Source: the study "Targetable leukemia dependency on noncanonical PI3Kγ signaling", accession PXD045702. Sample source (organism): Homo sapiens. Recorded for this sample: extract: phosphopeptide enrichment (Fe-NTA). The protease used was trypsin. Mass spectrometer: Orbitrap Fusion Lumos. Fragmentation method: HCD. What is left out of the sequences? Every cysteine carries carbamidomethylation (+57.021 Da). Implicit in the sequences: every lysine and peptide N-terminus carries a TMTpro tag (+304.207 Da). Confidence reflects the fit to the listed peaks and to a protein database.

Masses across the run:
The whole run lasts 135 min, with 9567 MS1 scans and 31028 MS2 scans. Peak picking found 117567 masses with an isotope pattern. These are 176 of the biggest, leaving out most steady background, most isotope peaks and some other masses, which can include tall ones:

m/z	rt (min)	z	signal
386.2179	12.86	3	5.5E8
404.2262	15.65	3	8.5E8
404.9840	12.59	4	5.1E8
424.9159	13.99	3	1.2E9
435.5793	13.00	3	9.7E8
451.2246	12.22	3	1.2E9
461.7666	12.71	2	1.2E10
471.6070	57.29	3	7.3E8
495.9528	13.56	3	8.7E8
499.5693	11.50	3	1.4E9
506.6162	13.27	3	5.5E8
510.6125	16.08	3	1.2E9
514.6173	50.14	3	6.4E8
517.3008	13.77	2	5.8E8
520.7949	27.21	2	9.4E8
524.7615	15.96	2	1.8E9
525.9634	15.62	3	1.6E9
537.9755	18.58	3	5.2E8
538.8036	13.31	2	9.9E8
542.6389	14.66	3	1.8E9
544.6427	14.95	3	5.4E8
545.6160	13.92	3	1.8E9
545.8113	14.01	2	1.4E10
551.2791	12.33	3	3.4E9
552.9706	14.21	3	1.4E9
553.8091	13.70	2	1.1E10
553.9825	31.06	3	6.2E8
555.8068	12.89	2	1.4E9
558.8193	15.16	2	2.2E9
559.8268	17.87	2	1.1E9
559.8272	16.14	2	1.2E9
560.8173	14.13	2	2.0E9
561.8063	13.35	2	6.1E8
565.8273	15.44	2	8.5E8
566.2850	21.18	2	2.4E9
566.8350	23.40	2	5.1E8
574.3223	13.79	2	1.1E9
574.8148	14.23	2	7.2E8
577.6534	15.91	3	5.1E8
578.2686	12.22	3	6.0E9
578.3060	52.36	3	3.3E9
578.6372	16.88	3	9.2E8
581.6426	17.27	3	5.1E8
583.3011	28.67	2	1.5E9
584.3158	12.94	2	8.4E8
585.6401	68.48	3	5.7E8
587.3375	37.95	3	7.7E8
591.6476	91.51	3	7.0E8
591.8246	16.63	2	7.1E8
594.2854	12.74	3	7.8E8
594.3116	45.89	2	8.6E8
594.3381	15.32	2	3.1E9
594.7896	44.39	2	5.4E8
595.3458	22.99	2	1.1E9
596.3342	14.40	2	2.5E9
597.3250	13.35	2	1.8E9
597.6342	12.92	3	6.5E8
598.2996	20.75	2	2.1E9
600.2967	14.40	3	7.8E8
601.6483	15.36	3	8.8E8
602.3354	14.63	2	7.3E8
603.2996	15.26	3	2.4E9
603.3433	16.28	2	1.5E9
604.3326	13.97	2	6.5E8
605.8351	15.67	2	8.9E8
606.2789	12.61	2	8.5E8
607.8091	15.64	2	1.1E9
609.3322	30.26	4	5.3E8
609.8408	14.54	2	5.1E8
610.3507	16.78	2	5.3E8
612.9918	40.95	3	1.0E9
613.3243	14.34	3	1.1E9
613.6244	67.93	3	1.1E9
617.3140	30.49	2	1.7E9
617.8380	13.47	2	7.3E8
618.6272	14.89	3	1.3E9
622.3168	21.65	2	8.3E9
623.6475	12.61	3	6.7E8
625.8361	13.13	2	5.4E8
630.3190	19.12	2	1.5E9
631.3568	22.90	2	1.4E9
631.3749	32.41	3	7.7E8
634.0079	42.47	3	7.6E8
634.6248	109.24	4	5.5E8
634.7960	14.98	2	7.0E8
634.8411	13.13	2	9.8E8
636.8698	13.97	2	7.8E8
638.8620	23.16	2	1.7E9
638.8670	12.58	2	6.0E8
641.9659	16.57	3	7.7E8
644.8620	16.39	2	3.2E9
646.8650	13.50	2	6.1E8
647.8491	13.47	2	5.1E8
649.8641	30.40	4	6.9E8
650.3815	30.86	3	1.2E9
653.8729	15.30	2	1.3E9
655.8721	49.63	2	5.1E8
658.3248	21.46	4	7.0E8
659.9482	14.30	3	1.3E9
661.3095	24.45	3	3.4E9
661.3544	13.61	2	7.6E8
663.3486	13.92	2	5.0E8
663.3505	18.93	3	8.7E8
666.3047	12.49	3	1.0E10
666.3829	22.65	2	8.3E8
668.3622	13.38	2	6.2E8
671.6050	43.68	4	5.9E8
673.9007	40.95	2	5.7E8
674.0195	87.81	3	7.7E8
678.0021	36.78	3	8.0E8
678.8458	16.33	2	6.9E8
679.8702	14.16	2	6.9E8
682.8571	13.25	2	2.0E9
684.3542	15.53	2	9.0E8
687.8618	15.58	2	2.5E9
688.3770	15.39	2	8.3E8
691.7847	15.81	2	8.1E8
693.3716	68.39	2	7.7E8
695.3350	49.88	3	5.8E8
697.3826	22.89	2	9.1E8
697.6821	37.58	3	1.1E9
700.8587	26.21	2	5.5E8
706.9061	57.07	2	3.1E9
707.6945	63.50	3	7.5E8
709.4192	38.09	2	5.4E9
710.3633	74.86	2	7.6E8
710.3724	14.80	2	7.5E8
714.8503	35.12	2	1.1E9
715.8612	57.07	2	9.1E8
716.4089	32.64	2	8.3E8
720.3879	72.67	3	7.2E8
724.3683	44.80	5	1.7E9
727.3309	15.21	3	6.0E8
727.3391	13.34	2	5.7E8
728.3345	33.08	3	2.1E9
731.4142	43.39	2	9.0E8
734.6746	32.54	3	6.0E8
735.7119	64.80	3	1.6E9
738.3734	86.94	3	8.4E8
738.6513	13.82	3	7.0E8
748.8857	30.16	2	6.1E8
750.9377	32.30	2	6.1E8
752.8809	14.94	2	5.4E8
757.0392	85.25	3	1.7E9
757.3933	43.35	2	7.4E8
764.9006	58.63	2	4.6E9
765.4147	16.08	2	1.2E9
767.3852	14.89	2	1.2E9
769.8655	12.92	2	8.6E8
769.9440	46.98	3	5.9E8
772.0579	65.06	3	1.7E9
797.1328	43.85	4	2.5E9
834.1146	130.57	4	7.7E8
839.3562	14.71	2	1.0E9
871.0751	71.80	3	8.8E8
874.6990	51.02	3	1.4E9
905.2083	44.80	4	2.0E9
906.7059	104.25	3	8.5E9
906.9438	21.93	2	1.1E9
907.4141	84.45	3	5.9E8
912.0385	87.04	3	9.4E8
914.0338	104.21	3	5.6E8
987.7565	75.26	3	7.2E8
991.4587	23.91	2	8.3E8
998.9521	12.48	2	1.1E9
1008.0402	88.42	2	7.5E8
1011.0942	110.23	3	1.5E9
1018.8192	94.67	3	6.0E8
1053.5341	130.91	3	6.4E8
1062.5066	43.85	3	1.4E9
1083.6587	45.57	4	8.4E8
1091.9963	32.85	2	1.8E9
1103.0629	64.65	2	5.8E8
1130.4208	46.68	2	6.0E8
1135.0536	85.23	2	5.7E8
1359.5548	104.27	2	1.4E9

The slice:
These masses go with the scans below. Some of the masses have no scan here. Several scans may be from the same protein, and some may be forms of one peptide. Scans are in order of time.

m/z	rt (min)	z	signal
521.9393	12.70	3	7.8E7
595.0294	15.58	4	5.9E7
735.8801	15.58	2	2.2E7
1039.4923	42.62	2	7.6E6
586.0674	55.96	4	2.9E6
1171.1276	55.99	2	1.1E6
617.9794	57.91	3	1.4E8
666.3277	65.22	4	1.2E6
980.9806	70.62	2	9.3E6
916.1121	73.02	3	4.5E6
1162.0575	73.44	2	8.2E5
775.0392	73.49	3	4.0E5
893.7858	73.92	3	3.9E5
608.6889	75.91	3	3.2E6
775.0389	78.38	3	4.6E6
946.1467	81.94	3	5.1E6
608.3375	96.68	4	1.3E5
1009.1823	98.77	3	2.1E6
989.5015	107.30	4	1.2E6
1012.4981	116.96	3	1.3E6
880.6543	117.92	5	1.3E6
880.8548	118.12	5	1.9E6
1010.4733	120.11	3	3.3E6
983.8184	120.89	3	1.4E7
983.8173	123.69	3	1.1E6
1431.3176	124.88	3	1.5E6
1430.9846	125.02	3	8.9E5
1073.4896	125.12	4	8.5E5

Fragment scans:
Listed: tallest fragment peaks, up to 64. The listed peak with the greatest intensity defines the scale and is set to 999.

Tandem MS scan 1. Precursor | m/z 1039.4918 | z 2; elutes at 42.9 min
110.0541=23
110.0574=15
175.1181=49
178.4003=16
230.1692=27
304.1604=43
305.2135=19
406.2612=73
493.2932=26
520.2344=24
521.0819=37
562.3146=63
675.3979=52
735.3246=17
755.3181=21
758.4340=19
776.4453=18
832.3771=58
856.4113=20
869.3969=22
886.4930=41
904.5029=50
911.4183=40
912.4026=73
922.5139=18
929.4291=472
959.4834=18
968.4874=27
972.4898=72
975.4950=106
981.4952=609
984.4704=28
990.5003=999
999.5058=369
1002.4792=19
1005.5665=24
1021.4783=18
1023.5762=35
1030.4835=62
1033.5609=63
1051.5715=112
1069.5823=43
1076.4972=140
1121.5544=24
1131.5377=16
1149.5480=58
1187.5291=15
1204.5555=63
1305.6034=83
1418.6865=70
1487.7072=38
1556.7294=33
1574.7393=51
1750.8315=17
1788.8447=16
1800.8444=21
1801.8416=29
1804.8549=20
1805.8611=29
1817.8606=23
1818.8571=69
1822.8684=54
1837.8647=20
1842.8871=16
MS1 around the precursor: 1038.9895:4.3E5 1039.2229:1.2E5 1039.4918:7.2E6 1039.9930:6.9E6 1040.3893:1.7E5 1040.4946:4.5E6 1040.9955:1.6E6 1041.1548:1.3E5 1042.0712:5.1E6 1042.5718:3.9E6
What it could be:
#1 TSS[Phospho]LTQFPPSQSEER (prob. 0.98)
Peaks accounted for:
175.1181 y1
304.1604 y2
305.2135 whole tag
406.2612 b1
493.2932 b2
520.2344 y4
562.3146 b3-H3PO4
675.3979 b4-H3PO4
735.3246 y6
776.4453 b5-H3PO4
832.3771 y7
856.4113 b5-H2O
904.5029 b6-H3PO4
911.4183 y8-H2O
912.4026 y8-NH3
929.4291 y8
984.4704 b6-H2O
990.5003 prec-H3PO4++
1002.4792 b6
1030.4835 prec-H2O++
1051.5715 b7-H3PO4
1076.4972 y9
1121.5544 a7
1131.5377 b7-H2O
1149.5480 b7
1187.5291 y10-NH3
1204.5555 y10
1305.6034 y11
1418.6865 y12
1487.7072 y13-H3PO4
1574.7393 y14-H3PO4

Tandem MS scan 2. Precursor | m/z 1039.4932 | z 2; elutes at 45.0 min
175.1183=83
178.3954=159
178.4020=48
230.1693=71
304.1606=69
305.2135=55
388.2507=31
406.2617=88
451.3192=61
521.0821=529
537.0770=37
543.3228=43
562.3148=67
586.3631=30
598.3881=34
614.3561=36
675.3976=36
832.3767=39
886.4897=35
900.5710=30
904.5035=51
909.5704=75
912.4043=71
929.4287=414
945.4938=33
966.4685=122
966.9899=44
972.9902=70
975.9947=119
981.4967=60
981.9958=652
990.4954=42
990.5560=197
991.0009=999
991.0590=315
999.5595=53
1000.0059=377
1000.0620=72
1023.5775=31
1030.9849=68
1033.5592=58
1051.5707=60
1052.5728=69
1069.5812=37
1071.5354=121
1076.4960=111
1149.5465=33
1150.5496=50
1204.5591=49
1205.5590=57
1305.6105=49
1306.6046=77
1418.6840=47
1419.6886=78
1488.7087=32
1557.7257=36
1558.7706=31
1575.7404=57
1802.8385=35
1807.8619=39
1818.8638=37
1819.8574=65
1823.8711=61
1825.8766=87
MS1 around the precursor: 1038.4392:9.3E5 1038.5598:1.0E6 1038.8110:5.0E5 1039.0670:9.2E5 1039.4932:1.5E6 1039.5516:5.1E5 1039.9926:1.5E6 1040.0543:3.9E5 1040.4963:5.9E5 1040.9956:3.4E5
The same precursor as scan 1, but 2 min later. Shared peaks include scan 1's y1, y2, y7, y8, y9, y10, y11 and y12.
What it could be:
#1 TSS[Phospho]LTQFPPSQSEER (prob. 0.55)
#2 TS[Phospho]SLTQFPPSQSEER (prob. 0.40)
Localization is not certain.
Fragments explained for the leading candidate:
175.1183 y1
304.1606 y2
305.2135 whole tag
406.2617 b1
562.3148 b3-H3PO4
675.3976 b4-H3PO4
832.3767 y7
904.5035 b6-H3PO4
912.4043 y8-NH3
929.4287 y8
990.4954 prec-H3PO4++
1051.5707 b7-H3PO4
1052.5728 b7-H3PO4 isotope
1076.4960 y9
1149.5465 b7
1204.5591 y10
1205.5590 y10 isotope
1305.6105 y11
1306.6046 y11 isotope
1418.6840 y12
1419.6886 y12 isotope

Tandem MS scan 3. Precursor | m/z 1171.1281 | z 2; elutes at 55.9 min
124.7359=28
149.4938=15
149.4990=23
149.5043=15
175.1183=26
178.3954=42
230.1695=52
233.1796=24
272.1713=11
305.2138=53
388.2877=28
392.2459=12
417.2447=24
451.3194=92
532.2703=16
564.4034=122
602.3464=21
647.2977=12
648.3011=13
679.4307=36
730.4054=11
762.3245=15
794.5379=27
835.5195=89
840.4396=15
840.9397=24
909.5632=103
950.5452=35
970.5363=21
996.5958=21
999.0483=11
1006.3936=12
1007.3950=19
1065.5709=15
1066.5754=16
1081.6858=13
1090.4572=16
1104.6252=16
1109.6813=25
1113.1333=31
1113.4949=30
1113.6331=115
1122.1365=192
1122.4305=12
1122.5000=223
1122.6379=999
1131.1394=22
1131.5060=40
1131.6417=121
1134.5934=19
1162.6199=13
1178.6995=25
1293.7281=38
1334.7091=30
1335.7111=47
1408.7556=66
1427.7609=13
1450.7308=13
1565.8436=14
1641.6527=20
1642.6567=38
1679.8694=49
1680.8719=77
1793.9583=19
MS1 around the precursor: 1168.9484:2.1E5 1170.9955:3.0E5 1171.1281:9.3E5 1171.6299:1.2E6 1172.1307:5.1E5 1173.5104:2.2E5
What it could be:
#1 GKDSLS[Phospho]DDGVDLK (prob. 0.99)
Peaks accounted for:
305.2138 whole tag
451.3194 y1
564.4034 y2
679.4307 y3
794.5379 b2
835.5195 y5
840.4396 b11-H3PO4++
840.9397 b11-H3PO4++ isotope
909.5632 b3
950.5452 y6
996.5958 b4
1065.5709 y7
1066.5754 y7 isotope
1081.6858 a5
1109.6813 b5
1122.1365 prec-H3PO4++
1134.5934 y8-H3PO4
1162.6199 prec-NH3++
1178.6995 b6-H3PO4
1293.7281 b7-H3PO4
1334.7091 y10-H3PO4
1335.7111 y10-H3PO4 isotope
1408.7556 b8-H3PO4
1679.8694 b11-H3PO4
1680.8719 b11-H3PO4 isotope

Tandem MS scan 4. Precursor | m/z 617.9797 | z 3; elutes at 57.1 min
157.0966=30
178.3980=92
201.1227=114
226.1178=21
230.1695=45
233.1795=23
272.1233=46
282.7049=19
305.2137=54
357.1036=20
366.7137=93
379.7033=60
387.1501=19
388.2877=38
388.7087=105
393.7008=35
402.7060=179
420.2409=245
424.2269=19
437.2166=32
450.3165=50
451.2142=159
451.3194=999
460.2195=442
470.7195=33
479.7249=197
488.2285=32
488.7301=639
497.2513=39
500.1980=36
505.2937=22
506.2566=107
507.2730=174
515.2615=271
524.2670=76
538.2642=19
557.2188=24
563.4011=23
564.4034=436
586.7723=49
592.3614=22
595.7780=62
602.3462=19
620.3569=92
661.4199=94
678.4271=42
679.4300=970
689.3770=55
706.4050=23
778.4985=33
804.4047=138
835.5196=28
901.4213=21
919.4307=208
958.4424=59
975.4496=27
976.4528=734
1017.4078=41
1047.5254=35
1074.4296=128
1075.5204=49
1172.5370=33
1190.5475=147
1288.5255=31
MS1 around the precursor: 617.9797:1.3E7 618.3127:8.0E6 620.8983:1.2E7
Against scan 3, this peptide measures about 489.32 Da lighter. Shared peaks include that scan's y1, y2, y3 and y5. Shifted by that mass: scan 3's b3 to 420.2409 (b1 here), b4 to 507.2730 (b2 here), b5 to 620.3569 (b3 here).
What it could be:
#1 DSLS[Phospho]DDGVDLK (prob. 0.99)
Peaks accounted for:
157.0966 GV internal
201.1227 SL internal
272.1233 DGV internal
282.7049 y2++
305.2137 whole tag
387.1501 DDGV internal
420.2409 b1
451.3194 y1
507.2730 b2
564.4034 y2
592.3614 a3
602.3462 b3-H2O
620.3569 b3
661.4199 y3-H2O
679.4300 y3
689.3770 b4-H3PO4
778.4985 y4
804.4047 b5-H3PO4
835.5196 y5
919.4307 b6-H3PO4
976.4528 b7-H3PO4
1017.4078 b6
1074.4296 b7
1075.5204 b8-H3PO4
1190.5475 b9-H3PO4
1288.5255 b9

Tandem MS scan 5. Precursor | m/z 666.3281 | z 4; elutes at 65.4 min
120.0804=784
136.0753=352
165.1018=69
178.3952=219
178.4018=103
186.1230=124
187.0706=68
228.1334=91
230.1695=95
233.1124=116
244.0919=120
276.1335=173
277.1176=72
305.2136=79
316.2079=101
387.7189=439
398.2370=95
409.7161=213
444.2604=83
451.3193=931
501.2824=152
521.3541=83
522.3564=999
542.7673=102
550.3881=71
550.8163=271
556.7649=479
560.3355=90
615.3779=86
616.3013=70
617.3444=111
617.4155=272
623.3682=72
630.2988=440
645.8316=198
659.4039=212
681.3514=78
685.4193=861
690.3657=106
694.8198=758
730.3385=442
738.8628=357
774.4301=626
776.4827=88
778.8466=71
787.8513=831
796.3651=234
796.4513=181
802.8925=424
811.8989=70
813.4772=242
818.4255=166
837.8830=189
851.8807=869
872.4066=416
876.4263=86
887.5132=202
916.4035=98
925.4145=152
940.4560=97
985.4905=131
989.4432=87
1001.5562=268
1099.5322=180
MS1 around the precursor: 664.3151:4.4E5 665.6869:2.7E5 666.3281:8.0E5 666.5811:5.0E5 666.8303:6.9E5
What it could be:
#1 RCS[Phospho]QPVFEADQFQYAK (prob. 0.99)
Peaks accounted for:
120.0804 immonium F
136.0753 immonium Y
187.0706 AD internal
244.0919 DQ internal
276.1335 QF internal
277.1176 FE internal
305.2136 whole tag
409.7161 b4-H3PO4++
451.3193 y1
522.3564 y2
556.7649 b6++
630.2988 b7++
645.8316 b8-H3PO4++
681.3514 b9-H3PO4++
685.4193 y3
690.3657 b3-H3PO4
694.8198 b8++
730.3385 b9++
738.8628 b10-H3PO4++
778.8466 b10-H2O++
787.8513 b10++
796.4513 y4-NH3
802.8925 b11-H3PO4++
813.4772 y4
818.4255 b4-H3PO4
851.8807 b11++
876.4263 b12-H3PO4++
916.4035 b4
925.4145 b12++
940.4560 b13-H3PO4++
989.4432 b13++

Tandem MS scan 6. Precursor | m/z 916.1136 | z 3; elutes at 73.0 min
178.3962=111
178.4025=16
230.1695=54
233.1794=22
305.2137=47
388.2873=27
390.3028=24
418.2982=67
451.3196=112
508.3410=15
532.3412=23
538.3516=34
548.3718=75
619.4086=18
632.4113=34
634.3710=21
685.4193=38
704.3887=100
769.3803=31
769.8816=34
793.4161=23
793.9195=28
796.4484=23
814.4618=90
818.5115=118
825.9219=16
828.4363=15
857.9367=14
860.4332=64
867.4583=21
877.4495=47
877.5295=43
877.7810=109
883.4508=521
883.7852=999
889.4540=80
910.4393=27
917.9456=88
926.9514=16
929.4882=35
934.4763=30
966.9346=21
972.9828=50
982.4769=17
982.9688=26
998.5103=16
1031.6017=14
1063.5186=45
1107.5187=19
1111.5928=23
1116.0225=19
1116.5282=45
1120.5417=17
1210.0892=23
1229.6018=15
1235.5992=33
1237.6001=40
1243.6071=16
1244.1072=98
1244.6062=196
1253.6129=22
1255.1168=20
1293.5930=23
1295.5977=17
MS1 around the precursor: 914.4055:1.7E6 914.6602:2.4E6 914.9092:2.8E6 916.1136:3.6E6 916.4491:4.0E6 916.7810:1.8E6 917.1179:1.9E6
What it could be:
#1 LNGDTEEGFNRLS[Phospho]DEFSK (prob. 0.99)
Peaks accounted for:
305.2137 whole tag
390.3028 a1
418.2982 b1
451.3196 y1
532.3412 b2
538.3516 y2
685.4193 y3
704.3887 b4
769.3803 b11++
769.8816 b11++ isotope
793.4161 y11-H3PO4++
793.9195 y11-H3PO4++ isotope
796.4484 y4-H2O
814.4618 y4
825.9219 b12++
857.9367 y12-H3PO4++
860.4332 b13-H3PO4++
883.4508 prec-H3PO4+++
883.7852 prec-H3PO4+++ isotope
910.4393 prec-NH3+++
917.9456 b14-H3PO4++
929.4882 y5
934.4763 b6
966.9346 b14++
972.9828 y14-H3PO4++
982.4769 b15-H3PO4++
998.5103 y6-H3PO4
1063.5186 b7
1111.5928 y7-H3PO4
1116.0225 y17-H3PO4++
1116.5282 y17-H3PO4++ isotope
1120.5417 b8

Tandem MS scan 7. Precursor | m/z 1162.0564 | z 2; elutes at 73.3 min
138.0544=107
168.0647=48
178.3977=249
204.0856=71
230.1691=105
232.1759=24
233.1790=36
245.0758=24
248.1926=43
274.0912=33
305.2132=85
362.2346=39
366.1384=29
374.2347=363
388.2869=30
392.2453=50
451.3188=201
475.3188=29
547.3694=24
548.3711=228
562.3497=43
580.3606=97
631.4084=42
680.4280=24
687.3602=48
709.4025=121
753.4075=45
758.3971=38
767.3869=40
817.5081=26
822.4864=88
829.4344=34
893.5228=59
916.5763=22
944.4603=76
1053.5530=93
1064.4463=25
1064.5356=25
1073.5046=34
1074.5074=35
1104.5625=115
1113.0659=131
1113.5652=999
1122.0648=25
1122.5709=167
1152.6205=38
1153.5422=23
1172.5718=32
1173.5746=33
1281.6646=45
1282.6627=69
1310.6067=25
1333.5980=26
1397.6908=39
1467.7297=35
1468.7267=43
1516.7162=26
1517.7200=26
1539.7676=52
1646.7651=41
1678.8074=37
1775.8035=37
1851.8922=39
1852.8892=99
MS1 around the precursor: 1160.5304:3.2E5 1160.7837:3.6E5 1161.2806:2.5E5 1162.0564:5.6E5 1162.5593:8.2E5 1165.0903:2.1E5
What it could be:
#1 S[Phospho]PSEAADEVCALEEK (prob. 0.95)
#2 SPS[Phospho]EAADEVCALEEK (prob. 0.05)
Localization is not certain.
Fragments explained for the leading candidate:
305.2132 whole tag
451.3188 y1
562.3497 y2-H2O
580.3606 y2
687.3602 b4-H3PO4
709.4025 y3
758.3971 b5-H3PO4
822.4864 y4
829.4344 b6-H3PO4
893.5228 y5
944.4603 b7-H3PO4
1053.5530 y6
1073.5046 b8-H3PO4
1074.5074 b8-H3PO4 isotope
1113.0659 prec-H3PO4++
1152.6205 y7
1153.5422 prec-NH3++
1172.5718 b9-H3PO4
1173.5746 b9-H3PO4 isotope
1281.6646 y8
1282.6627 y8 isotope
1467.7297 y10
1468.7267 y10 isotope
1516.7162 b12-H3PO4
1517.7200 b12-H3PO4 isotope
1851.8922 y14

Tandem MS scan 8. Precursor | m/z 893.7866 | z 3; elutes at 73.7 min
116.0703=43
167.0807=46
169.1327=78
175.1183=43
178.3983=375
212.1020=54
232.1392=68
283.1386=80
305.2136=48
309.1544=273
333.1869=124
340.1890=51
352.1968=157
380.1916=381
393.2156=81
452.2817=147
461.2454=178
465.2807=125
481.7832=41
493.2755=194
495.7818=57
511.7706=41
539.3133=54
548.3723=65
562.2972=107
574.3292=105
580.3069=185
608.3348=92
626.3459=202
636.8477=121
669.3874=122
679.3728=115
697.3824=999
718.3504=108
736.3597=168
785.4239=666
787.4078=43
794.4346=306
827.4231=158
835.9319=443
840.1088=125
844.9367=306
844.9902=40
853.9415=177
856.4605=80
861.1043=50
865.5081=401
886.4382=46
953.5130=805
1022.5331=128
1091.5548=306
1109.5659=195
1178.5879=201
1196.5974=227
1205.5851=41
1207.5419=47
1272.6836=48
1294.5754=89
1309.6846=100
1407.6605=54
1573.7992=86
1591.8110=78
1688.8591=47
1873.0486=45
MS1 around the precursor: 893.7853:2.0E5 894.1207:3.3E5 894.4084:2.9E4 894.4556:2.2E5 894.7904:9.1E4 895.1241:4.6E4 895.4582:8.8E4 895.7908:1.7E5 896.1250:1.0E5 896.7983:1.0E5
What it could be:
#1 FSSAPVPPNALSSS[Phospho]PAPNIQTGR (prob. 0.98)
Peaks accounted for:
175.1183 y1
212.1020 PN internal
232.1392 y2
283.1386 PNA internal
305.2136 whole tag
309.1544 PPN internal
333.1869 y3
380.1916 PPNA internal
393.2156 y7++
452.2817 b1
461.2454 y4
493.2755 PPNAL internal
511.7706 y10-H3PO4++
539.3133 b2
574.3292 y5
580.3069 PPNALS internal
608.3348 b3-H2O
626.3459 b3
669.3874 a4
679.3728 b4-H2O
697.3824 b4
785.4239 y7
794.4346 b5
844.9367 y17-H3PO4++
856.4605 y8
953.5130 y9
1022.5331 y10-H3PO4
1109.5659 y11-H3PO4
1196.5974 y12-H3PO4
1207.5419 y11
1272.6836 b10
1294.5754 y12
1309.6846 y13-H3PO4
1407.6605 y13
1591.8110 y16-H3PO4
1688.8591 y17-H3PO4

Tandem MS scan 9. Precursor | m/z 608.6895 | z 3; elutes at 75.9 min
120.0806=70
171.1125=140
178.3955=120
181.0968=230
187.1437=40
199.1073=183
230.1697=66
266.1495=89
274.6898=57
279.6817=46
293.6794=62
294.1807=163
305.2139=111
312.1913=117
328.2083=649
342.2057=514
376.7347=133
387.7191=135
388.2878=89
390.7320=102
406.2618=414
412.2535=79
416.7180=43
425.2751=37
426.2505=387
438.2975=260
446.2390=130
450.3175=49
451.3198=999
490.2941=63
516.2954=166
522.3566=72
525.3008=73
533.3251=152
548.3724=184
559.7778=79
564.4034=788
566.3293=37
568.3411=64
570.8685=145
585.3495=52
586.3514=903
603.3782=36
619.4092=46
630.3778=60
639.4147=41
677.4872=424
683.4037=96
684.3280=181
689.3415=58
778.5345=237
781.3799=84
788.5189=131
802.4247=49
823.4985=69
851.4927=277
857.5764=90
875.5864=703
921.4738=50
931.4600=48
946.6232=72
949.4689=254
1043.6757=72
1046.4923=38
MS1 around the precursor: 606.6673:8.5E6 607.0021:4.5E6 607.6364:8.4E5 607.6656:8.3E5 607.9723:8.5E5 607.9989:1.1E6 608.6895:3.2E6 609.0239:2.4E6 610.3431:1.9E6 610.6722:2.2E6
What it could be:
#1 TPT[Phospho]PPAPTLLK (prob. 0.98)
Peaks accounted for:
171.1125 PT-CO internal
181.0968 PT-H2O internal
199.1073 PT internal
266.1495 PPA internal
294.1807 PTL-H2O internal
305.2139 whole tag
312.1913 PTL internal
406.2618 b1
425.2751 PTLL internal
438.2975 y5++
451.3198 y1
564.4034 y2
570.8685 y8++
586.3514 b3-H3PO4
677.4872 y3
683.4037 b4-H3PO4
684.3280 b3
778.5345 y4
781.3799 b4
851.4927 b6-H3PO4
857.5764 y5-H2O
875.5864 y5
921.4738 a6
931.4600 b6-H2O
946.6232 y6
949.4689 b6
1043.6757 y7

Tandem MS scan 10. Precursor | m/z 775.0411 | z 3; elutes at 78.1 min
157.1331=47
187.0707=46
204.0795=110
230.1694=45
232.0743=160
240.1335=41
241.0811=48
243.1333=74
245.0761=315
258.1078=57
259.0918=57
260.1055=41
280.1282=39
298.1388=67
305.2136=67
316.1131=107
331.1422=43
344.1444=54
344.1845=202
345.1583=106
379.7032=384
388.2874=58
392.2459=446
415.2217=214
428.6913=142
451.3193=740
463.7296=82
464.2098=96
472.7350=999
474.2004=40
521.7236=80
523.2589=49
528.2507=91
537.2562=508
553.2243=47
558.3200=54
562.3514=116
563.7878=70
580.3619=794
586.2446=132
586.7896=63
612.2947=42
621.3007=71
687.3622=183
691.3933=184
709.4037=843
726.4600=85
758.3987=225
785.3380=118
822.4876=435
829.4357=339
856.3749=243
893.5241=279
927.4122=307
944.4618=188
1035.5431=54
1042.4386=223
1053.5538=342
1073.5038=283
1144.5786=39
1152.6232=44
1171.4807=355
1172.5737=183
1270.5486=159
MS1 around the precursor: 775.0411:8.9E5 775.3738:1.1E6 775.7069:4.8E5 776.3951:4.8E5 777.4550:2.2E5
The same neutral mass as scan 7, in a different charge state, but 5 min later. A modification may sit on another residue here, which would move the fragments between the two sites. The peaks in common include that scan's y1, y2, y3, y4, y5, y6 and y7.
What it could be:
#1 SPS[Phospho]EAADEVCALEEK (prob. 0.80)
#2 S[Phospho]PSEAADEVCALEEK (prob. 0.15)
Localization is not certain.
Fragments explained for the leading candidate:
187.0707 AD internal
204.0795 CA-CO internal
232.0743 CA internal
241.0811 EE-H2O internal
243.1333 LE internal
245.0761 DE internal
258.1078 AAD internal
259.0918 EE internal
260.1055 VC internal
305.2136 whole tag
316.1131 ADE internal
331.1422 VCA internal
344.1444 DEV internal
345.1583 CAL internal
392.2459 b1
451.3193 y1
474.2004 CALE internal
558.3200 b3-H3PO4
562.3514 y2-H2O
580.3619 y2
687.3622 b4-H3PO4
691.3933 y3-H2O
709.4037 y3
758.3987 b5-H3PO4
785.3380 b4
822.4876 y4
829.4357 b6-H3PO4
856.3749 b5
893.5241 y5
927.4122 b6
944.4618 b7-H3PO4
1035.5431 y6-H2O
1042.4386 b7
1053.5538 y6
1073.5038 b8-H3PO4
1152.6232 y7
1171.4807 b8
1172.5737 b9-H3PO4
1270.5486 b9

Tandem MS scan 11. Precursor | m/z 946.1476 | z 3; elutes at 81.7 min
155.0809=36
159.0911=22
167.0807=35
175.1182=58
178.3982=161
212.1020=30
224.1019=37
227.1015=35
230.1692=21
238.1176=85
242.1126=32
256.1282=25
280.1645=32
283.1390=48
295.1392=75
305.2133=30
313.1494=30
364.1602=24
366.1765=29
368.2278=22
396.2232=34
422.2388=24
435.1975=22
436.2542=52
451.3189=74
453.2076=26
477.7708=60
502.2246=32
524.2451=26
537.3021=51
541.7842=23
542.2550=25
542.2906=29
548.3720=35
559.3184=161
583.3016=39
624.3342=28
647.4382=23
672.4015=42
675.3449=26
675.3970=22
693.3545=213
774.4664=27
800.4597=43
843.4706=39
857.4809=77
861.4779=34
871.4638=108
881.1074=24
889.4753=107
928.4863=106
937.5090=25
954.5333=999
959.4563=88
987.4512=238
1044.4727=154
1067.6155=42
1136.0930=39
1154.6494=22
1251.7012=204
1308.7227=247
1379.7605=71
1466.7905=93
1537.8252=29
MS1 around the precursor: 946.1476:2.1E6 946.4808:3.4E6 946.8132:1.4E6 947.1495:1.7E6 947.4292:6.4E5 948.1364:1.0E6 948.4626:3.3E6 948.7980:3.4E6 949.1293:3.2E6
What it could be:
#1 MTSS[Phospho]PVGPGTASAGPSLPGGALPTSVR (prob. 0.98)
Peaks accounted for:
155.0809 GP internal
175.1182 y1
212.1020 GPG internal
224.1019 GPS-H2O internal
238.1176 PGT-H2O internal
242.1126 GPS internal
256.1282 PGT internal
280.1645 y5++
283.1390 PGGA internal
305.2133 whole tag
313.1494 GPGT internal
396.2232 PGGAL internal
436.2542 b1
477.7708 y10++
537.3021 b2
542.2906 y5-NH3
559.3184 y5
624.3342 b3
672.4015 y6
693.3545 b4-H3PO4
800.4597 y8
857.4809 y9
889.4753 b6-H3PO4
937.5090 y10-NH3
954.5333 y10
959.4563 a6
987.4512 b6
1044.4727 b7
1067.6155 y11
1154.6494 y12
1251.7012 y13
1308.7227 y14
1379.7605 y15
1466.7905 y16
1537.8252 y17

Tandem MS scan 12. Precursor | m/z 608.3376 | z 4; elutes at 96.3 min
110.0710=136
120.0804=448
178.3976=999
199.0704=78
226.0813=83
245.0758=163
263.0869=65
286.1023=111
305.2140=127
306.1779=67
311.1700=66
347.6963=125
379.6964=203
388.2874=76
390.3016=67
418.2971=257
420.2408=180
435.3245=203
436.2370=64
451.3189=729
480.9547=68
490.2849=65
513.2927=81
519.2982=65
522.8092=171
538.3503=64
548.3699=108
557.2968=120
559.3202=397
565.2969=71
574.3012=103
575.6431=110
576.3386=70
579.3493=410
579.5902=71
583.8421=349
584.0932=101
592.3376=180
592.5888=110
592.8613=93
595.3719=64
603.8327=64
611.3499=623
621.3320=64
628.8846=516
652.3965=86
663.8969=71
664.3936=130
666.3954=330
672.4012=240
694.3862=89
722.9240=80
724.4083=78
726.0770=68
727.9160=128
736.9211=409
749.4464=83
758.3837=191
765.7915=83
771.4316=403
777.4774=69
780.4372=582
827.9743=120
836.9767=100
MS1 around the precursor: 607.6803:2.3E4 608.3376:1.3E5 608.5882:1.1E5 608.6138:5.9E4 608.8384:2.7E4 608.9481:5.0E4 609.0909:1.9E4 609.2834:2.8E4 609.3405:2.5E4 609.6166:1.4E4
What it could be:
#1 DLRAANVLVSESLM[Oxidation]CK (prob. 0.99)
Peaks accounted for:
305.2140 whole tag
306.1779 y2++
347.6963 y3-CH4SO++
379.6964 y3++
420.2408 b1
436.2370 y4++
451.3189 y1
522.8092 b7++
579.3493 b8++
592.3376 prec-CH4SO++++
592.5888 prec-CH4SO++++ isotope
603.8327 prec-H2O++++
611.3499 y2
628.8846 b9++
672.4012 b10++
694.3862 y3-CH4SO
727.9160 b11-H2O++
736.9211 b11++
758.3837 y3
771.4316 b12-H2O++
780.4372 b12++
827.9743 b13-H2O++
836.9767 b13++

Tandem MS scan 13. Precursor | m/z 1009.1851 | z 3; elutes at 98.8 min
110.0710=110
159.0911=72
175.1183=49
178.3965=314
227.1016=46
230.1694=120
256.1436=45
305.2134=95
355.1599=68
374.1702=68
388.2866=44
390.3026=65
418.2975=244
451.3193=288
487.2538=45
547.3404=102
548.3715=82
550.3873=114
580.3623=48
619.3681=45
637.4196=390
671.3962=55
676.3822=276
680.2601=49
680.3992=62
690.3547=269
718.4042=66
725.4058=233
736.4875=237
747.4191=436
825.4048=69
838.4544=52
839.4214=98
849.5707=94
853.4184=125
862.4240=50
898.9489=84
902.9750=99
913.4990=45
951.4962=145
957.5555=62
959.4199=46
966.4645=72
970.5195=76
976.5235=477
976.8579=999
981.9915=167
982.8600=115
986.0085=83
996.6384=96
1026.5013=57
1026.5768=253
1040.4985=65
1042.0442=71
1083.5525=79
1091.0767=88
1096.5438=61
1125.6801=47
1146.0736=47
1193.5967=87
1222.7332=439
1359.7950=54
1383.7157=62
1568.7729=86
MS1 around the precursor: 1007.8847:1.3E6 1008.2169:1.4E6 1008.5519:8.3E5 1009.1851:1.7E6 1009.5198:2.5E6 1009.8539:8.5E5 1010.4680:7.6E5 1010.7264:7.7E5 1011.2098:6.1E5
What it could be:
#1 IEEAPLS[Phospho]PSENDHPEFIVSVK (prob. 0.99)
Peaks accounted for:
110.0710 immonium H
227.1016 PE internal
305.2134 whole tag
374.1702 PEF internal
390.3026 a1
418.2975 b1
451.3193 y1
487.2538 PEFI internal
547.3404 b2
550.3873 y2
637.4196 y3
671.3962 y9-H2O++
676.3822 b3
680.2601 PSENDH internal
680.3992 y9++
736.4875 y4
747.4191 b4
849.5707 y5
853.4184 b13-H3PO4++
902.9750 y13++
951.4962 y14++
957.5555 b6
966.4645 b15-H3PO4++
976.5235 prec-H3PO4+++
976.8579 prec-H3PO4+++ isotope
986.0085 y15-H3PO4++
996.6384 y6
1026.5768 b7-H3PO4
1091.0767 y17-H3PO4++
1096.5438 b17-H3PO4++
1125.6801 y7
1146.0736 b18-H3PO4++
1222.7332 y8
1359.7950 y9
1568.7729 b12-H3PO4

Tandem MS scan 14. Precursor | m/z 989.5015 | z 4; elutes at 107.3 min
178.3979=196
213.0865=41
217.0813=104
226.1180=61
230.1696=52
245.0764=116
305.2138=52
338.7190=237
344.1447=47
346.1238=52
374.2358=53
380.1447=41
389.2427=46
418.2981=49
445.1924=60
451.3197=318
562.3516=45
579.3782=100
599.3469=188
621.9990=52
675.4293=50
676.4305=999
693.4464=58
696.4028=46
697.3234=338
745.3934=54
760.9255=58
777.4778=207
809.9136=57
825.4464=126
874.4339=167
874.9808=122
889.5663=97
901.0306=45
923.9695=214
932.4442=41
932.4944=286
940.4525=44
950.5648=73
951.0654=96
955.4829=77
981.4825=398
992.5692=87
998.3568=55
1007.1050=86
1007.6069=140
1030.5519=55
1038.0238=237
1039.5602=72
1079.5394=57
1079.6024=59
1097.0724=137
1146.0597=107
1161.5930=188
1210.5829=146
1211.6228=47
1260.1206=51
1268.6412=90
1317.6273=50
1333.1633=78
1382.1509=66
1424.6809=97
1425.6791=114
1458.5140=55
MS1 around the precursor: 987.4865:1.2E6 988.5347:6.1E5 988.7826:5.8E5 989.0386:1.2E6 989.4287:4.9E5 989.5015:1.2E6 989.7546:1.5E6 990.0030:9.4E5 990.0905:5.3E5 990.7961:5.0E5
What it could be:
#1 IEKLS[Phospho]DDEEVDITDEVDELSSQTPQK (prob. 0.99)
Peaks accounted for:
217.0813 TD internal
226.1180 PQ internal
245.0764 DE internal
305.2138 whole tag
338.7190 y3++
344.1447 EVD internal
346.1238 TDE internal
389.2427 y4++
418.2981 b1
445.1924 DITD internal
451.3197 y1
562.3516 y2-NH3
579.3782 y2
676.4305 y3
696.4028 b7-H3PO4++
745.3934 b7++
760.9255 b8-H3PO4++
777.4778 y4
809.9136 b8++
825.4464 b9-H3PO4++
874.4339 b9++
874.9808 b10-H3PO4++
923.9695 b10++
932.4944 b11-H3PO4++
981.4825 b11++
992.5692 y6
1038.0238 b12++
1039.5602 b13-H3PO4++
1079.5394 b13-H2O++
1079.6024 y7
1097.0724 b14-H3PO4++
1146.0597 b14++
1161.5930 b15-H3PO4++
1210.5829 b15++
1260.1206 b16++
1268.6412 b17-H3PO4++
1317.6273 b17++
1333.1633 b18-H3PO4++
1382.1509 b18++

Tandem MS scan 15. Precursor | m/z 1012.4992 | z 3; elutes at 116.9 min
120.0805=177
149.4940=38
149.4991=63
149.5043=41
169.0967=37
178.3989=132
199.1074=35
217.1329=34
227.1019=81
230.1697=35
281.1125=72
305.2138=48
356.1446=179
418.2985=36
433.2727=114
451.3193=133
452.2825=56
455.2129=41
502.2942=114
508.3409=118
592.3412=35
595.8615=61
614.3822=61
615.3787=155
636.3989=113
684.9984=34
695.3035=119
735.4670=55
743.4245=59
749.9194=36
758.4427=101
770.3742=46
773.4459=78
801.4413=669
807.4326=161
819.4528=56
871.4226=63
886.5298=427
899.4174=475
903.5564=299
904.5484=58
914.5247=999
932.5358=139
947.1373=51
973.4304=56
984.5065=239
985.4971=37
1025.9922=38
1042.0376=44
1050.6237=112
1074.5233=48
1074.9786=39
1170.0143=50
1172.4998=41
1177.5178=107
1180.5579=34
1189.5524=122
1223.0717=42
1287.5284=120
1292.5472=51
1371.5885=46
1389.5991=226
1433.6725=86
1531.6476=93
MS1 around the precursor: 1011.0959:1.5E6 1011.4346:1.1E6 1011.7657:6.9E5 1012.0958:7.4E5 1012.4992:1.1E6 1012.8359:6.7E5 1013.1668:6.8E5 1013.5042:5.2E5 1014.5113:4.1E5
What it could be:
#1 LES[Phospho]EEAEDPFPEEVFPAVQGK (prob. 0.99)
Peaks accounted for:
120.0805 immonium F
305.2138 whole tag
356.1446 PEE internal
418.2985 b1
451.3193 y1
452.2825 y6++
455.2129 PEEV internal
508.3409 y2
636.3989 y3
735.4670 y4
886.5298 y6-NH3
903.5564 y6
1050.6237 y7
1074.5233 b7-H3PO4
1172.4998 b7
1189.5524 b8-H3PO4
1287.5284 b8
1433.6725 b10-H3PO4
1531.6476 b10

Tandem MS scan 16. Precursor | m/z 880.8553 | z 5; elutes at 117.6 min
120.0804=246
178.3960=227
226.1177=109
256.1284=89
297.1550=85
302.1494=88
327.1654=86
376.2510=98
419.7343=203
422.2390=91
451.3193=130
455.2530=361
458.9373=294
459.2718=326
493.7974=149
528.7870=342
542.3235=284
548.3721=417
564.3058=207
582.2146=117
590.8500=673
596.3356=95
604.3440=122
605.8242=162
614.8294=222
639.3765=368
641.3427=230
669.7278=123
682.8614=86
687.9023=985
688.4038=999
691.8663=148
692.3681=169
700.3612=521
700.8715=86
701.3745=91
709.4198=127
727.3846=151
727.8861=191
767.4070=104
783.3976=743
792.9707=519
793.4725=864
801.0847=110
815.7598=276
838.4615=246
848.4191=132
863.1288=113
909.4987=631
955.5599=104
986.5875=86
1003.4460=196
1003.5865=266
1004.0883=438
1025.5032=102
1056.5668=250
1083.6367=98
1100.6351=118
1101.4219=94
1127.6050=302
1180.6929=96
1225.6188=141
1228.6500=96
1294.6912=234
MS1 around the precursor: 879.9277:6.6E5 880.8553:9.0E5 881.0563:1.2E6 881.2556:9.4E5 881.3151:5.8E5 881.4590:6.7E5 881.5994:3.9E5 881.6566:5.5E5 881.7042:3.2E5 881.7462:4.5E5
What it could be:
#1 QYLEAFATATASGVPNGEDS[Phospho]PPQVPLPPPPPPPPRPVAR as its M+1 isotope (prob. 0.45)
#2 QYLEAFATAT[Phospho]ASGVPNGEDSPPQVPLPPPPPPPPRPVAR as its M+1 isotope (prob. 0.15)
#3 QYLEAFATATAS[Phospho]GVPNGEDSPPQVPLPPPPPPPPRPVAR as its M+1 isotope (prob. 0.10)
#4 QYLEAFATATASGVPN[Deamidated]GEDS[Phospho]PPQVPLPPPPPPPPRPVAR (prob. 0.10)
Fragments explained for the leading candidate:
120.0804 immonium F
422.2390 PPQV internal
458.9373 y13+++
459.2718 y13+++ isotope
493.7974 y9++
542.3235 y10++
590.8500 y11++
596.3356 b2
639.3765 y12++
687.9023 y13++
688.4038 y13++ isotope
709.4198 b3
792.9707 y15++
793.4725 y15++ isotope
838.4615 b4
909.4987 b5
986.5875 y9
1003.5865 y19++
1004.0883 y19++ isotope
1056.5668 b6
1083.6367 y10
1127.6050 b7
1180.6929 y11
1228.6500 b8

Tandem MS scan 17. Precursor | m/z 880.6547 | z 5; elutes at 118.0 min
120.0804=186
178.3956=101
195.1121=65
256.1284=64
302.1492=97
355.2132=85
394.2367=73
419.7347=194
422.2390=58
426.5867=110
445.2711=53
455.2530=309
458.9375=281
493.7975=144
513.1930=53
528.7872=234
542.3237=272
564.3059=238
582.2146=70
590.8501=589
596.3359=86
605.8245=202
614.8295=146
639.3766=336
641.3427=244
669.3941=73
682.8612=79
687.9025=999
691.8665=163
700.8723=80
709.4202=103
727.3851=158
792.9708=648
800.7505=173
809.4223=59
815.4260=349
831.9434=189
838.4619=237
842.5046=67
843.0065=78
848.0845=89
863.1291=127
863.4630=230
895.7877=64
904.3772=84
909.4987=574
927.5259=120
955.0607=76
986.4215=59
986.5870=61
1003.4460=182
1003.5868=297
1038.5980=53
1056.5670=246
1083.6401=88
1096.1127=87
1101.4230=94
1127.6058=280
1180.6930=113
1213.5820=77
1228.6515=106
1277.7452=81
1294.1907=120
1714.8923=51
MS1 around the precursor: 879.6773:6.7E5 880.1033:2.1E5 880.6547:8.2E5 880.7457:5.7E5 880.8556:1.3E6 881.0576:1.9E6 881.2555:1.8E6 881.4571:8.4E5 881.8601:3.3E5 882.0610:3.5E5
What it could be:
#1 QYLEAFATATASGVPNGEDS[Phospho]PPQVPLPPPPPPPPRPVAR (prob. 0.90)
Peaks accounted for:
120.0804 immonium F
195.1121 PP internal
394.2367 y11+++
422.2390 PPQV internal
426.5867 y12+++
445.2711 y8++
458.9375 y13+++
493.7975 y9++
513.1930 PNGED internal
542.3237 y10++
590.8501 y11++
596.3359 b2
639.3766 y12++
669.3941 y19+++
687.9025 y13++
709.4202 b3
792.9708 y15++
838.4619 b4
842.5046 y16++
843.0065 y16++ isotope
895.7877 y25+++
909.4987 b5
955.0607 y18++
986.5870 y9
1003.5868 y19++
1056.5670 b6
1083.6401 y10
1127.6058 b7
1180.6930 y11
1228.6515 b8
1277.7452 y12
1294.1907 y25-H3PO4++
1714.8923 b14

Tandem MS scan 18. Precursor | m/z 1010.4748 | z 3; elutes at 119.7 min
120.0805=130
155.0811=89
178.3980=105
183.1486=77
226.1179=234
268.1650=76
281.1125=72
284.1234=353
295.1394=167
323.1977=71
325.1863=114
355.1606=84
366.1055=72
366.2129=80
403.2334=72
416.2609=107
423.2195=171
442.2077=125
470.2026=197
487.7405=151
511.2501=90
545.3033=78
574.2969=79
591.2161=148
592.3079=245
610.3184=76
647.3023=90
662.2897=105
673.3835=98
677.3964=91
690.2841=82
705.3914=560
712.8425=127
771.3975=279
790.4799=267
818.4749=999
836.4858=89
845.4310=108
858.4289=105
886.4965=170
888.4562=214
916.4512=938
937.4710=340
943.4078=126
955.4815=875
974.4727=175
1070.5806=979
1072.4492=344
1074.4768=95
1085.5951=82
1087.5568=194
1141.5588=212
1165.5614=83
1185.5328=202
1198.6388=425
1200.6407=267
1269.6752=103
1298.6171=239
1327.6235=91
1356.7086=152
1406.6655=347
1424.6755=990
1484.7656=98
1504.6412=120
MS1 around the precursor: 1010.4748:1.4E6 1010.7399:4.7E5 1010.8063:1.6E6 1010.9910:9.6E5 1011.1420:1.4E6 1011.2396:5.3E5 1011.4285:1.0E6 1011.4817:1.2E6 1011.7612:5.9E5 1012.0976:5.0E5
What it could be:
#1 SMS[Phospho]LIPTS[Phospho]PQVPGEWPSPEELGAR (prob. 0.70)
#2 S[Phospho]MSLIPTS[Phospho]PQVPGEWPSPEELGAR (prob. 0.15)
Localization is not certain.
Fragments explained for the leading candidate:
155.0811 PG internal
226.1179 PQ internal
284.1234 PGE internal
325.1863 PQV internal
366.1055 PTS[Phospho] internal
416.2609 y4
470.2026 PGEW internal
545.3033 y5
591.2161 PTS[Phospho]PQ internal
592.3079 b3-H3PO4
662.2897 a3
690.2841 b3
705.3914 b4-H3PO4
712.8425 y13++
771.3975 y7
818.4749 b5-H3PO4
858.4289 y8
888.4562 a5
916.4512 b5
937.4710 y9-H2O
955.4815 y9
1141.5588 y10
1327.6235 y12
1406.6655 y13-H2O
1424.6755 y13

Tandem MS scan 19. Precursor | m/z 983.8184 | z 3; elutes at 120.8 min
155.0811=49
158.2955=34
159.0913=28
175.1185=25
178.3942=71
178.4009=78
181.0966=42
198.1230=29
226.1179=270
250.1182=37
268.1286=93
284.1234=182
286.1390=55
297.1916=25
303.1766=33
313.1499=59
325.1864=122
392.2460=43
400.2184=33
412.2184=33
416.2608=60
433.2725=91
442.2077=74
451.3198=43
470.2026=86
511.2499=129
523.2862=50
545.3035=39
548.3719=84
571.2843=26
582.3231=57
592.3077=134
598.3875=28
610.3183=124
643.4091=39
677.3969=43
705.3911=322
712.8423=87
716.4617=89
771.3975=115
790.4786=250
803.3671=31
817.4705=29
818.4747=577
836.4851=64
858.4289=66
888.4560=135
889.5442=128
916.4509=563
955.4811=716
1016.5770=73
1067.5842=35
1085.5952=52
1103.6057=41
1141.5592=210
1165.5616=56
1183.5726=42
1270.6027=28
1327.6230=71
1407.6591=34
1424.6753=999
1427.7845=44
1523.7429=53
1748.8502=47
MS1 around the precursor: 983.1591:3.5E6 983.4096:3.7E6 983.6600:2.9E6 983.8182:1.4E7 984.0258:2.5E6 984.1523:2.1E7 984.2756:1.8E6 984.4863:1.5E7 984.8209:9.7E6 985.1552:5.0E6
What it could be:
#1 SMS[Phospho]LIPTSPQVPGEWPSPEELGAR (prob. 0.99)
Peaks accounted for:
155.0811 PG internal
159.0913 immonium W
175.1185 y1
198.1230 PQ-CO internal
226.1179 PQ internal
268.1286 PTS-H2O internal
284.1234 PGE internal
286.1390 PTS internal
303.1766 y3
313.1499 SPQ internal
325.1864 PQV internal
392.2460 b1
412.2184 SPQV internal
416.2608 y4
470.2026 PGEW internal
511.2499 PTSPQ internal
523.2862 b2
545.3035 y5
571.2843 y10++
592.3077 b3-H3PO4
610.3183 PTSPQV internal
705.3911 b4-H3PO4
712.8423 y13++
771.3975 y7
803.3671 b4
818.4747 b5-H3PO4
858.4289 y8
888.4560 a5
916.4509 b5
955.4811 y9
1016.5770 b7-H3PO4
1103.6057 b8-H3PO4
1141.5592 y10
1183.5726 b8-H2O
1270.6027 y11
1327.6230 y12
1407.6591 y13-NH3
1424.6753 y13
1427.7845 b11-H3PO4
1523.7429 y14
1748.8502 y16

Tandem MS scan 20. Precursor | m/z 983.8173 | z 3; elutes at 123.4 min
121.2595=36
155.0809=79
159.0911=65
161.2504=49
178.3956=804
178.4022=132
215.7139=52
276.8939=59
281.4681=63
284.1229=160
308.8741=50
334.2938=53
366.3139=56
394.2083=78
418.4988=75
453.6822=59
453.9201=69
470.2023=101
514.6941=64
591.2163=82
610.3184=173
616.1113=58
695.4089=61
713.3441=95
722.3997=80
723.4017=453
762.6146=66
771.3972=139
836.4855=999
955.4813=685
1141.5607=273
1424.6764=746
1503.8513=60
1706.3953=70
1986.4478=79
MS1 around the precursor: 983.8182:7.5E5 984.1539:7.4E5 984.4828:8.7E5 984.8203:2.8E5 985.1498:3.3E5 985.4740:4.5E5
Same precursor as scan 19, but 3 min later. A modification may sit on another residue here, which would move the fragments between the two sites. Shared peaks include that scan's y7, y9, y10 and y13.
What it could be:
#1 SMSLIPTS[Phospho]PQVPGEWPSPEELGAR (prob. 0.80)
#2 SMSLIPT[Phospho]SPQVPGEWPSPEELGAR (prob. 0.10)
Localization is not certain.
Fragments explained for the leading candidate:
155.0809 PG internal
159.0911 immonium W
284.1229 PGE internal
470.2023 PGEW internal
591.2163 PTS[Phospho]PQ internal
610.3184 b3
695.4089 a4
723.4017 b4
771.3972 y7
836.4855 b5
955.4813 y9
1141.5607 y10
1424.6764 y13

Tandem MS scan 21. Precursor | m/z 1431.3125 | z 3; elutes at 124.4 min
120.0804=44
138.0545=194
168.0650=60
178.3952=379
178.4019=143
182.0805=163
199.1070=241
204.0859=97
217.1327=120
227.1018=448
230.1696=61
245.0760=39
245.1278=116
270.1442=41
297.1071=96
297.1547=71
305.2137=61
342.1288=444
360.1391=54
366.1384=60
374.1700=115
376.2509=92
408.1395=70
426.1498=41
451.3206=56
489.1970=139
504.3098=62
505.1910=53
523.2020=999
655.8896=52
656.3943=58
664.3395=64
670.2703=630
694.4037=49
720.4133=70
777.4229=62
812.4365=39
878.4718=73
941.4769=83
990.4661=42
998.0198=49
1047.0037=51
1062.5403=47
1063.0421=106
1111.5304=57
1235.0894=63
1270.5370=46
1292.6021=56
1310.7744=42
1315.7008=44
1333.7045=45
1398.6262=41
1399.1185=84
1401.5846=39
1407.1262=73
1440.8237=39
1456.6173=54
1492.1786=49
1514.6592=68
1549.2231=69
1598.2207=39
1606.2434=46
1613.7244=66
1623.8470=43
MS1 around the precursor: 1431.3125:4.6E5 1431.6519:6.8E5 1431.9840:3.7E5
What it could be:
#1 AQCITKES[Phospho]DEELEN[Deamidated]DDDDDLGINVTIFPEDY (prob. 0.40)
#2 AQCITKES[Phospho]DEELENDDDDDLGIN[Deamidated]VTIFPEDY (prob. 0.25)
#3 AQCITKES[Phospho]DEELENDDDDDLGINVTIFPEDY as its M+1 isotope (prob. 0.25)
Either deamidation, or the instrument picked a heavier isotope.
Fragments explained for the leading candidate:
120.0804 immonium F
182.0805 y1
199.1070 PE-CO internal
217.1327 FP-CO internal
227.1018 PE internal
245.0760 DE internal
245.1278 FP internal
297.1071 y2
305.2137 whole tag
342.1288 PED internal
374.1700 FPE internal
376.2509 b1
408.1395 y3-H2O
426.1498 y3
489.1970 FPED internal
504.3098 b2
505.1910 y4-H2O
523.2020 y4
655.8896 b6++
656.3943 b6++ isotope
664.3395 b3
670.2703 y5
720.4133 b7++
777.4229 b4
812.4365 b9-H3PO4++
878.4718 b5
941.4769 b11-H3PO4++
990.4661 b11++
998.0198 b12-H3PO4++
1047.0037 b12++
1062.5403 b13-H3PO4++
1063.0421 b13-H3PO4++ isotope
1111.5304 b13++
1235.0894 b16-H3PO4++
1292.6021 b17-H3PO4++
1310.7744 b6
1456.6173 b19++
1549.2231 b22-H3PO4++
1606.2434 b23-H3PO4++

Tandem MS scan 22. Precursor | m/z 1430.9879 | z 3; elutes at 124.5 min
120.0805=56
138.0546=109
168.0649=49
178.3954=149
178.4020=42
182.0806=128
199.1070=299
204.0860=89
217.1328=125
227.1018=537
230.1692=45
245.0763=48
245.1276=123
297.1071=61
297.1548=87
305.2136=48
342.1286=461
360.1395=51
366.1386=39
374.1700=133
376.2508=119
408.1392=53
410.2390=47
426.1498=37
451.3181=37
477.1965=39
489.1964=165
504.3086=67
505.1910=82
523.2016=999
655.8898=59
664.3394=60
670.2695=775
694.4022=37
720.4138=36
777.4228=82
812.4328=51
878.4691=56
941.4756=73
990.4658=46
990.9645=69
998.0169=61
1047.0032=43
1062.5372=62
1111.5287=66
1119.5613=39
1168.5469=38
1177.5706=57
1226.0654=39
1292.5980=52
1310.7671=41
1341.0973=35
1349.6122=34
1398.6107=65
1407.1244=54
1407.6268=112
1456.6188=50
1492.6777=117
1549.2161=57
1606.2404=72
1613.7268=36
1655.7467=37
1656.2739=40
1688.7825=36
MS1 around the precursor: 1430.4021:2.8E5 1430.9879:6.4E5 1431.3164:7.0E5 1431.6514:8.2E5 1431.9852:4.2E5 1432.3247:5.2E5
What it could be:
#1 AQCITKES[Phospho]DEELENDDDDDLGINVTIFPEDY (prob. 0.99)
Peaks accounted for:
120.0805 immonium F
182.0806 y1
199.1070 PE-CO internal
217.1328 FP-CO internal
227.1018 PE internal
245.0763 DE internal
245.1276 FP internal
297.1071 y2
305.2136 whole tag
342.1286 PED internal
374.1700 FPE internal
376.2508 b1
408.1392 y3-H2O
426.1498 y3
489.1964 FPED internal
504.3086 b2
505.1910 y4-H2O
523.2016 y4
655.8898 b6++
664.3394 b3
670.2695 y5
720.4138 b7++
777.4228 b4
812.4328 b9-H3PO4++
878.4691 b5
941.4756 b11-H3PO4++
990.4658 b11++
990.9645 b11++ isotope
998.0169 b12-H3PO4++
1047.0032 b12++
1062.5372 b13-H3PO4++
1111.5287 b13++
1119.5613 b14-H3PO4++
1168.5469 b14++
1226.0654 b15++
1310.7671 b6
1341.0973 b17++
1349.6122 b18-H3PO4++
1398.6107 b18++
1407.1244 b19-H3PO4++
1407.6268 b19-H3PO4++ isotope

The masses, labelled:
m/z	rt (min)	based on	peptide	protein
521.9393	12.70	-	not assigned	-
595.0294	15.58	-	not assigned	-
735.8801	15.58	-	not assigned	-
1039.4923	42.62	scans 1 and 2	TSS[Phospho]LTQFPPSQSEER	RANBP3
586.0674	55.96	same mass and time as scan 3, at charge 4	GKDSLS[Phospho]DDGVDLK	LYN
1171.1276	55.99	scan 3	GKDSLS[Phospho]DDGVDLK	LYN
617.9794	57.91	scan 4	DSLS[Phospho]DDGVDLK	LYN
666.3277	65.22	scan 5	RCS[Phospho]QPVFEADQFQYAK	TAGAP
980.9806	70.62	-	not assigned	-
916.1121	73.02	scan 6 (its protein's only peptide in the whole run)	LNGDTEEGFNRLS[Phospho]DEFSK	DDX50 (rests on one peptide)
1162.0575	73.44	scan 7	S[Phospho]PSEAADEVCALEEK (site uncertain)	RANBP3
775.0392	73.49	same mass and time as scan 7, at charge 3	S[Phospho]PSEAADEVCALEEK (site uncertain)	RANBP3
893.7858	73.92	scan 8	FSSAPVPPNALSSS[Phospho]PAPNIQTGR	NCOA6
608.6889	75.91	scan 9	TPT[Phospho]PPAPTLLK	NCOA6
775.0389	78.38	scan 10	SPS[Phospho]EAADEVCALEEK (site uncertain)	RANBP3
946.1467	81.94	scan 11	MTSS[Phospho]PVGPGTASAGPSLPGGALPTSVR	NCOA6
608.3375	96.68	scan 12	DLRAANVLVSESLM[Oxidation]CK	LYN
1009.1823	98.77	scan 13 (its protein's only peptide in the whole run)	IEEAPLS[Phospho]PSENDHPEFIVSVK	XBP1 (rests on one peptide)
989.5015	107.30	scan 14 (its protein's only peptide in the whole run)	IEKLS[Phospho]DDEEVDITDEVDELSSQTPQK	MYSM1 (rests on one peptide)
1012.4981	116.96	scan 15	LES[Phospho]EEAEDPFPEEVFPAVQGK	TAGAP
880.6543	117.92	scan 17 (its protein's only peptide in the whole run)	QYLEAFATATASGVPNGEDS[Phospho]PPQVPLPPPPPPPPRPVAR	ZBTB7B (rests on one peptide)
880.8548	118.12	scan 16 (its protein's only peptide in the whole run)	QYLEAFATATASGVPNGEDS[Phospho]PPQVPLPPPPPPPPRPVAR as its M+1 isotope (modification uncertain)	ZBTB7B (rests on one peptide)
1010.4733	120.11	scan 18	SMS[Phospho]LIPTS[Phospho]PQVPGEWPSPEELGAR (site uncertain)	SAMD4B
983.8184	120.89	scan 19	SMS[Phospho]LIPTSPQVPGEWPSPEELGAR	SAMD4B
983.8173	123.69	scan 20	SMSLIPTS[Phospho]PQVPGEWPSPEELGAR (site uncertain)	SAMD4B
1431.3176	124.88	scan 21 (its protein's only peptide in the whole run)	AQCITKES[Phospho]DEELEN[Deamidated]DDDDDLGINVTIFPEDY (uncertain)	TYW3 (rests on one peptide)
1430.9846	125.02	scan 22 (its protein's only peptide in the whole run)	AQCITKES[Phospho]DEELENDDDDDLGINVTIFPEDY	TYW3 (rests on one peptide)
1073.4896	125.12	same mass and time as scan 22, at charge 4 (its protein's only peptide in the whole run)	AQCITKES[Phospho]DEELENDDDDDLGINVTIFPEDY	TYW3 (rests on one peptide)

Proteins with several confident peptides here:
- Scans 1, 2, 7 and 10: 2 peptides of Ran-binding protein 3 (RANBP3, Q9H6Z4). These scans cover residues 124-138 and 219-233 of its 567 residues.
- Scans 3, 4 and 12: 3 peptides of Tyrosine-protein kinase Lyn (LYN, P07948). These scans cover residues 8-20 and 367-382 of its 512 residues.
- Scans 5 and 15: 2 peptides of T-cell activation Rho GTPase-activating protein (TAGAP, Q8N103). These scans cover residues 413-433 and 712-727 of its 731 residues.
- Scans 8, 9 and 11: 3 peptides of Nuclear receptor coactivator 6 (NCOA6, Q14686). These scans cover residues 1708-1730 and 1878-1915 of its 2063 residues.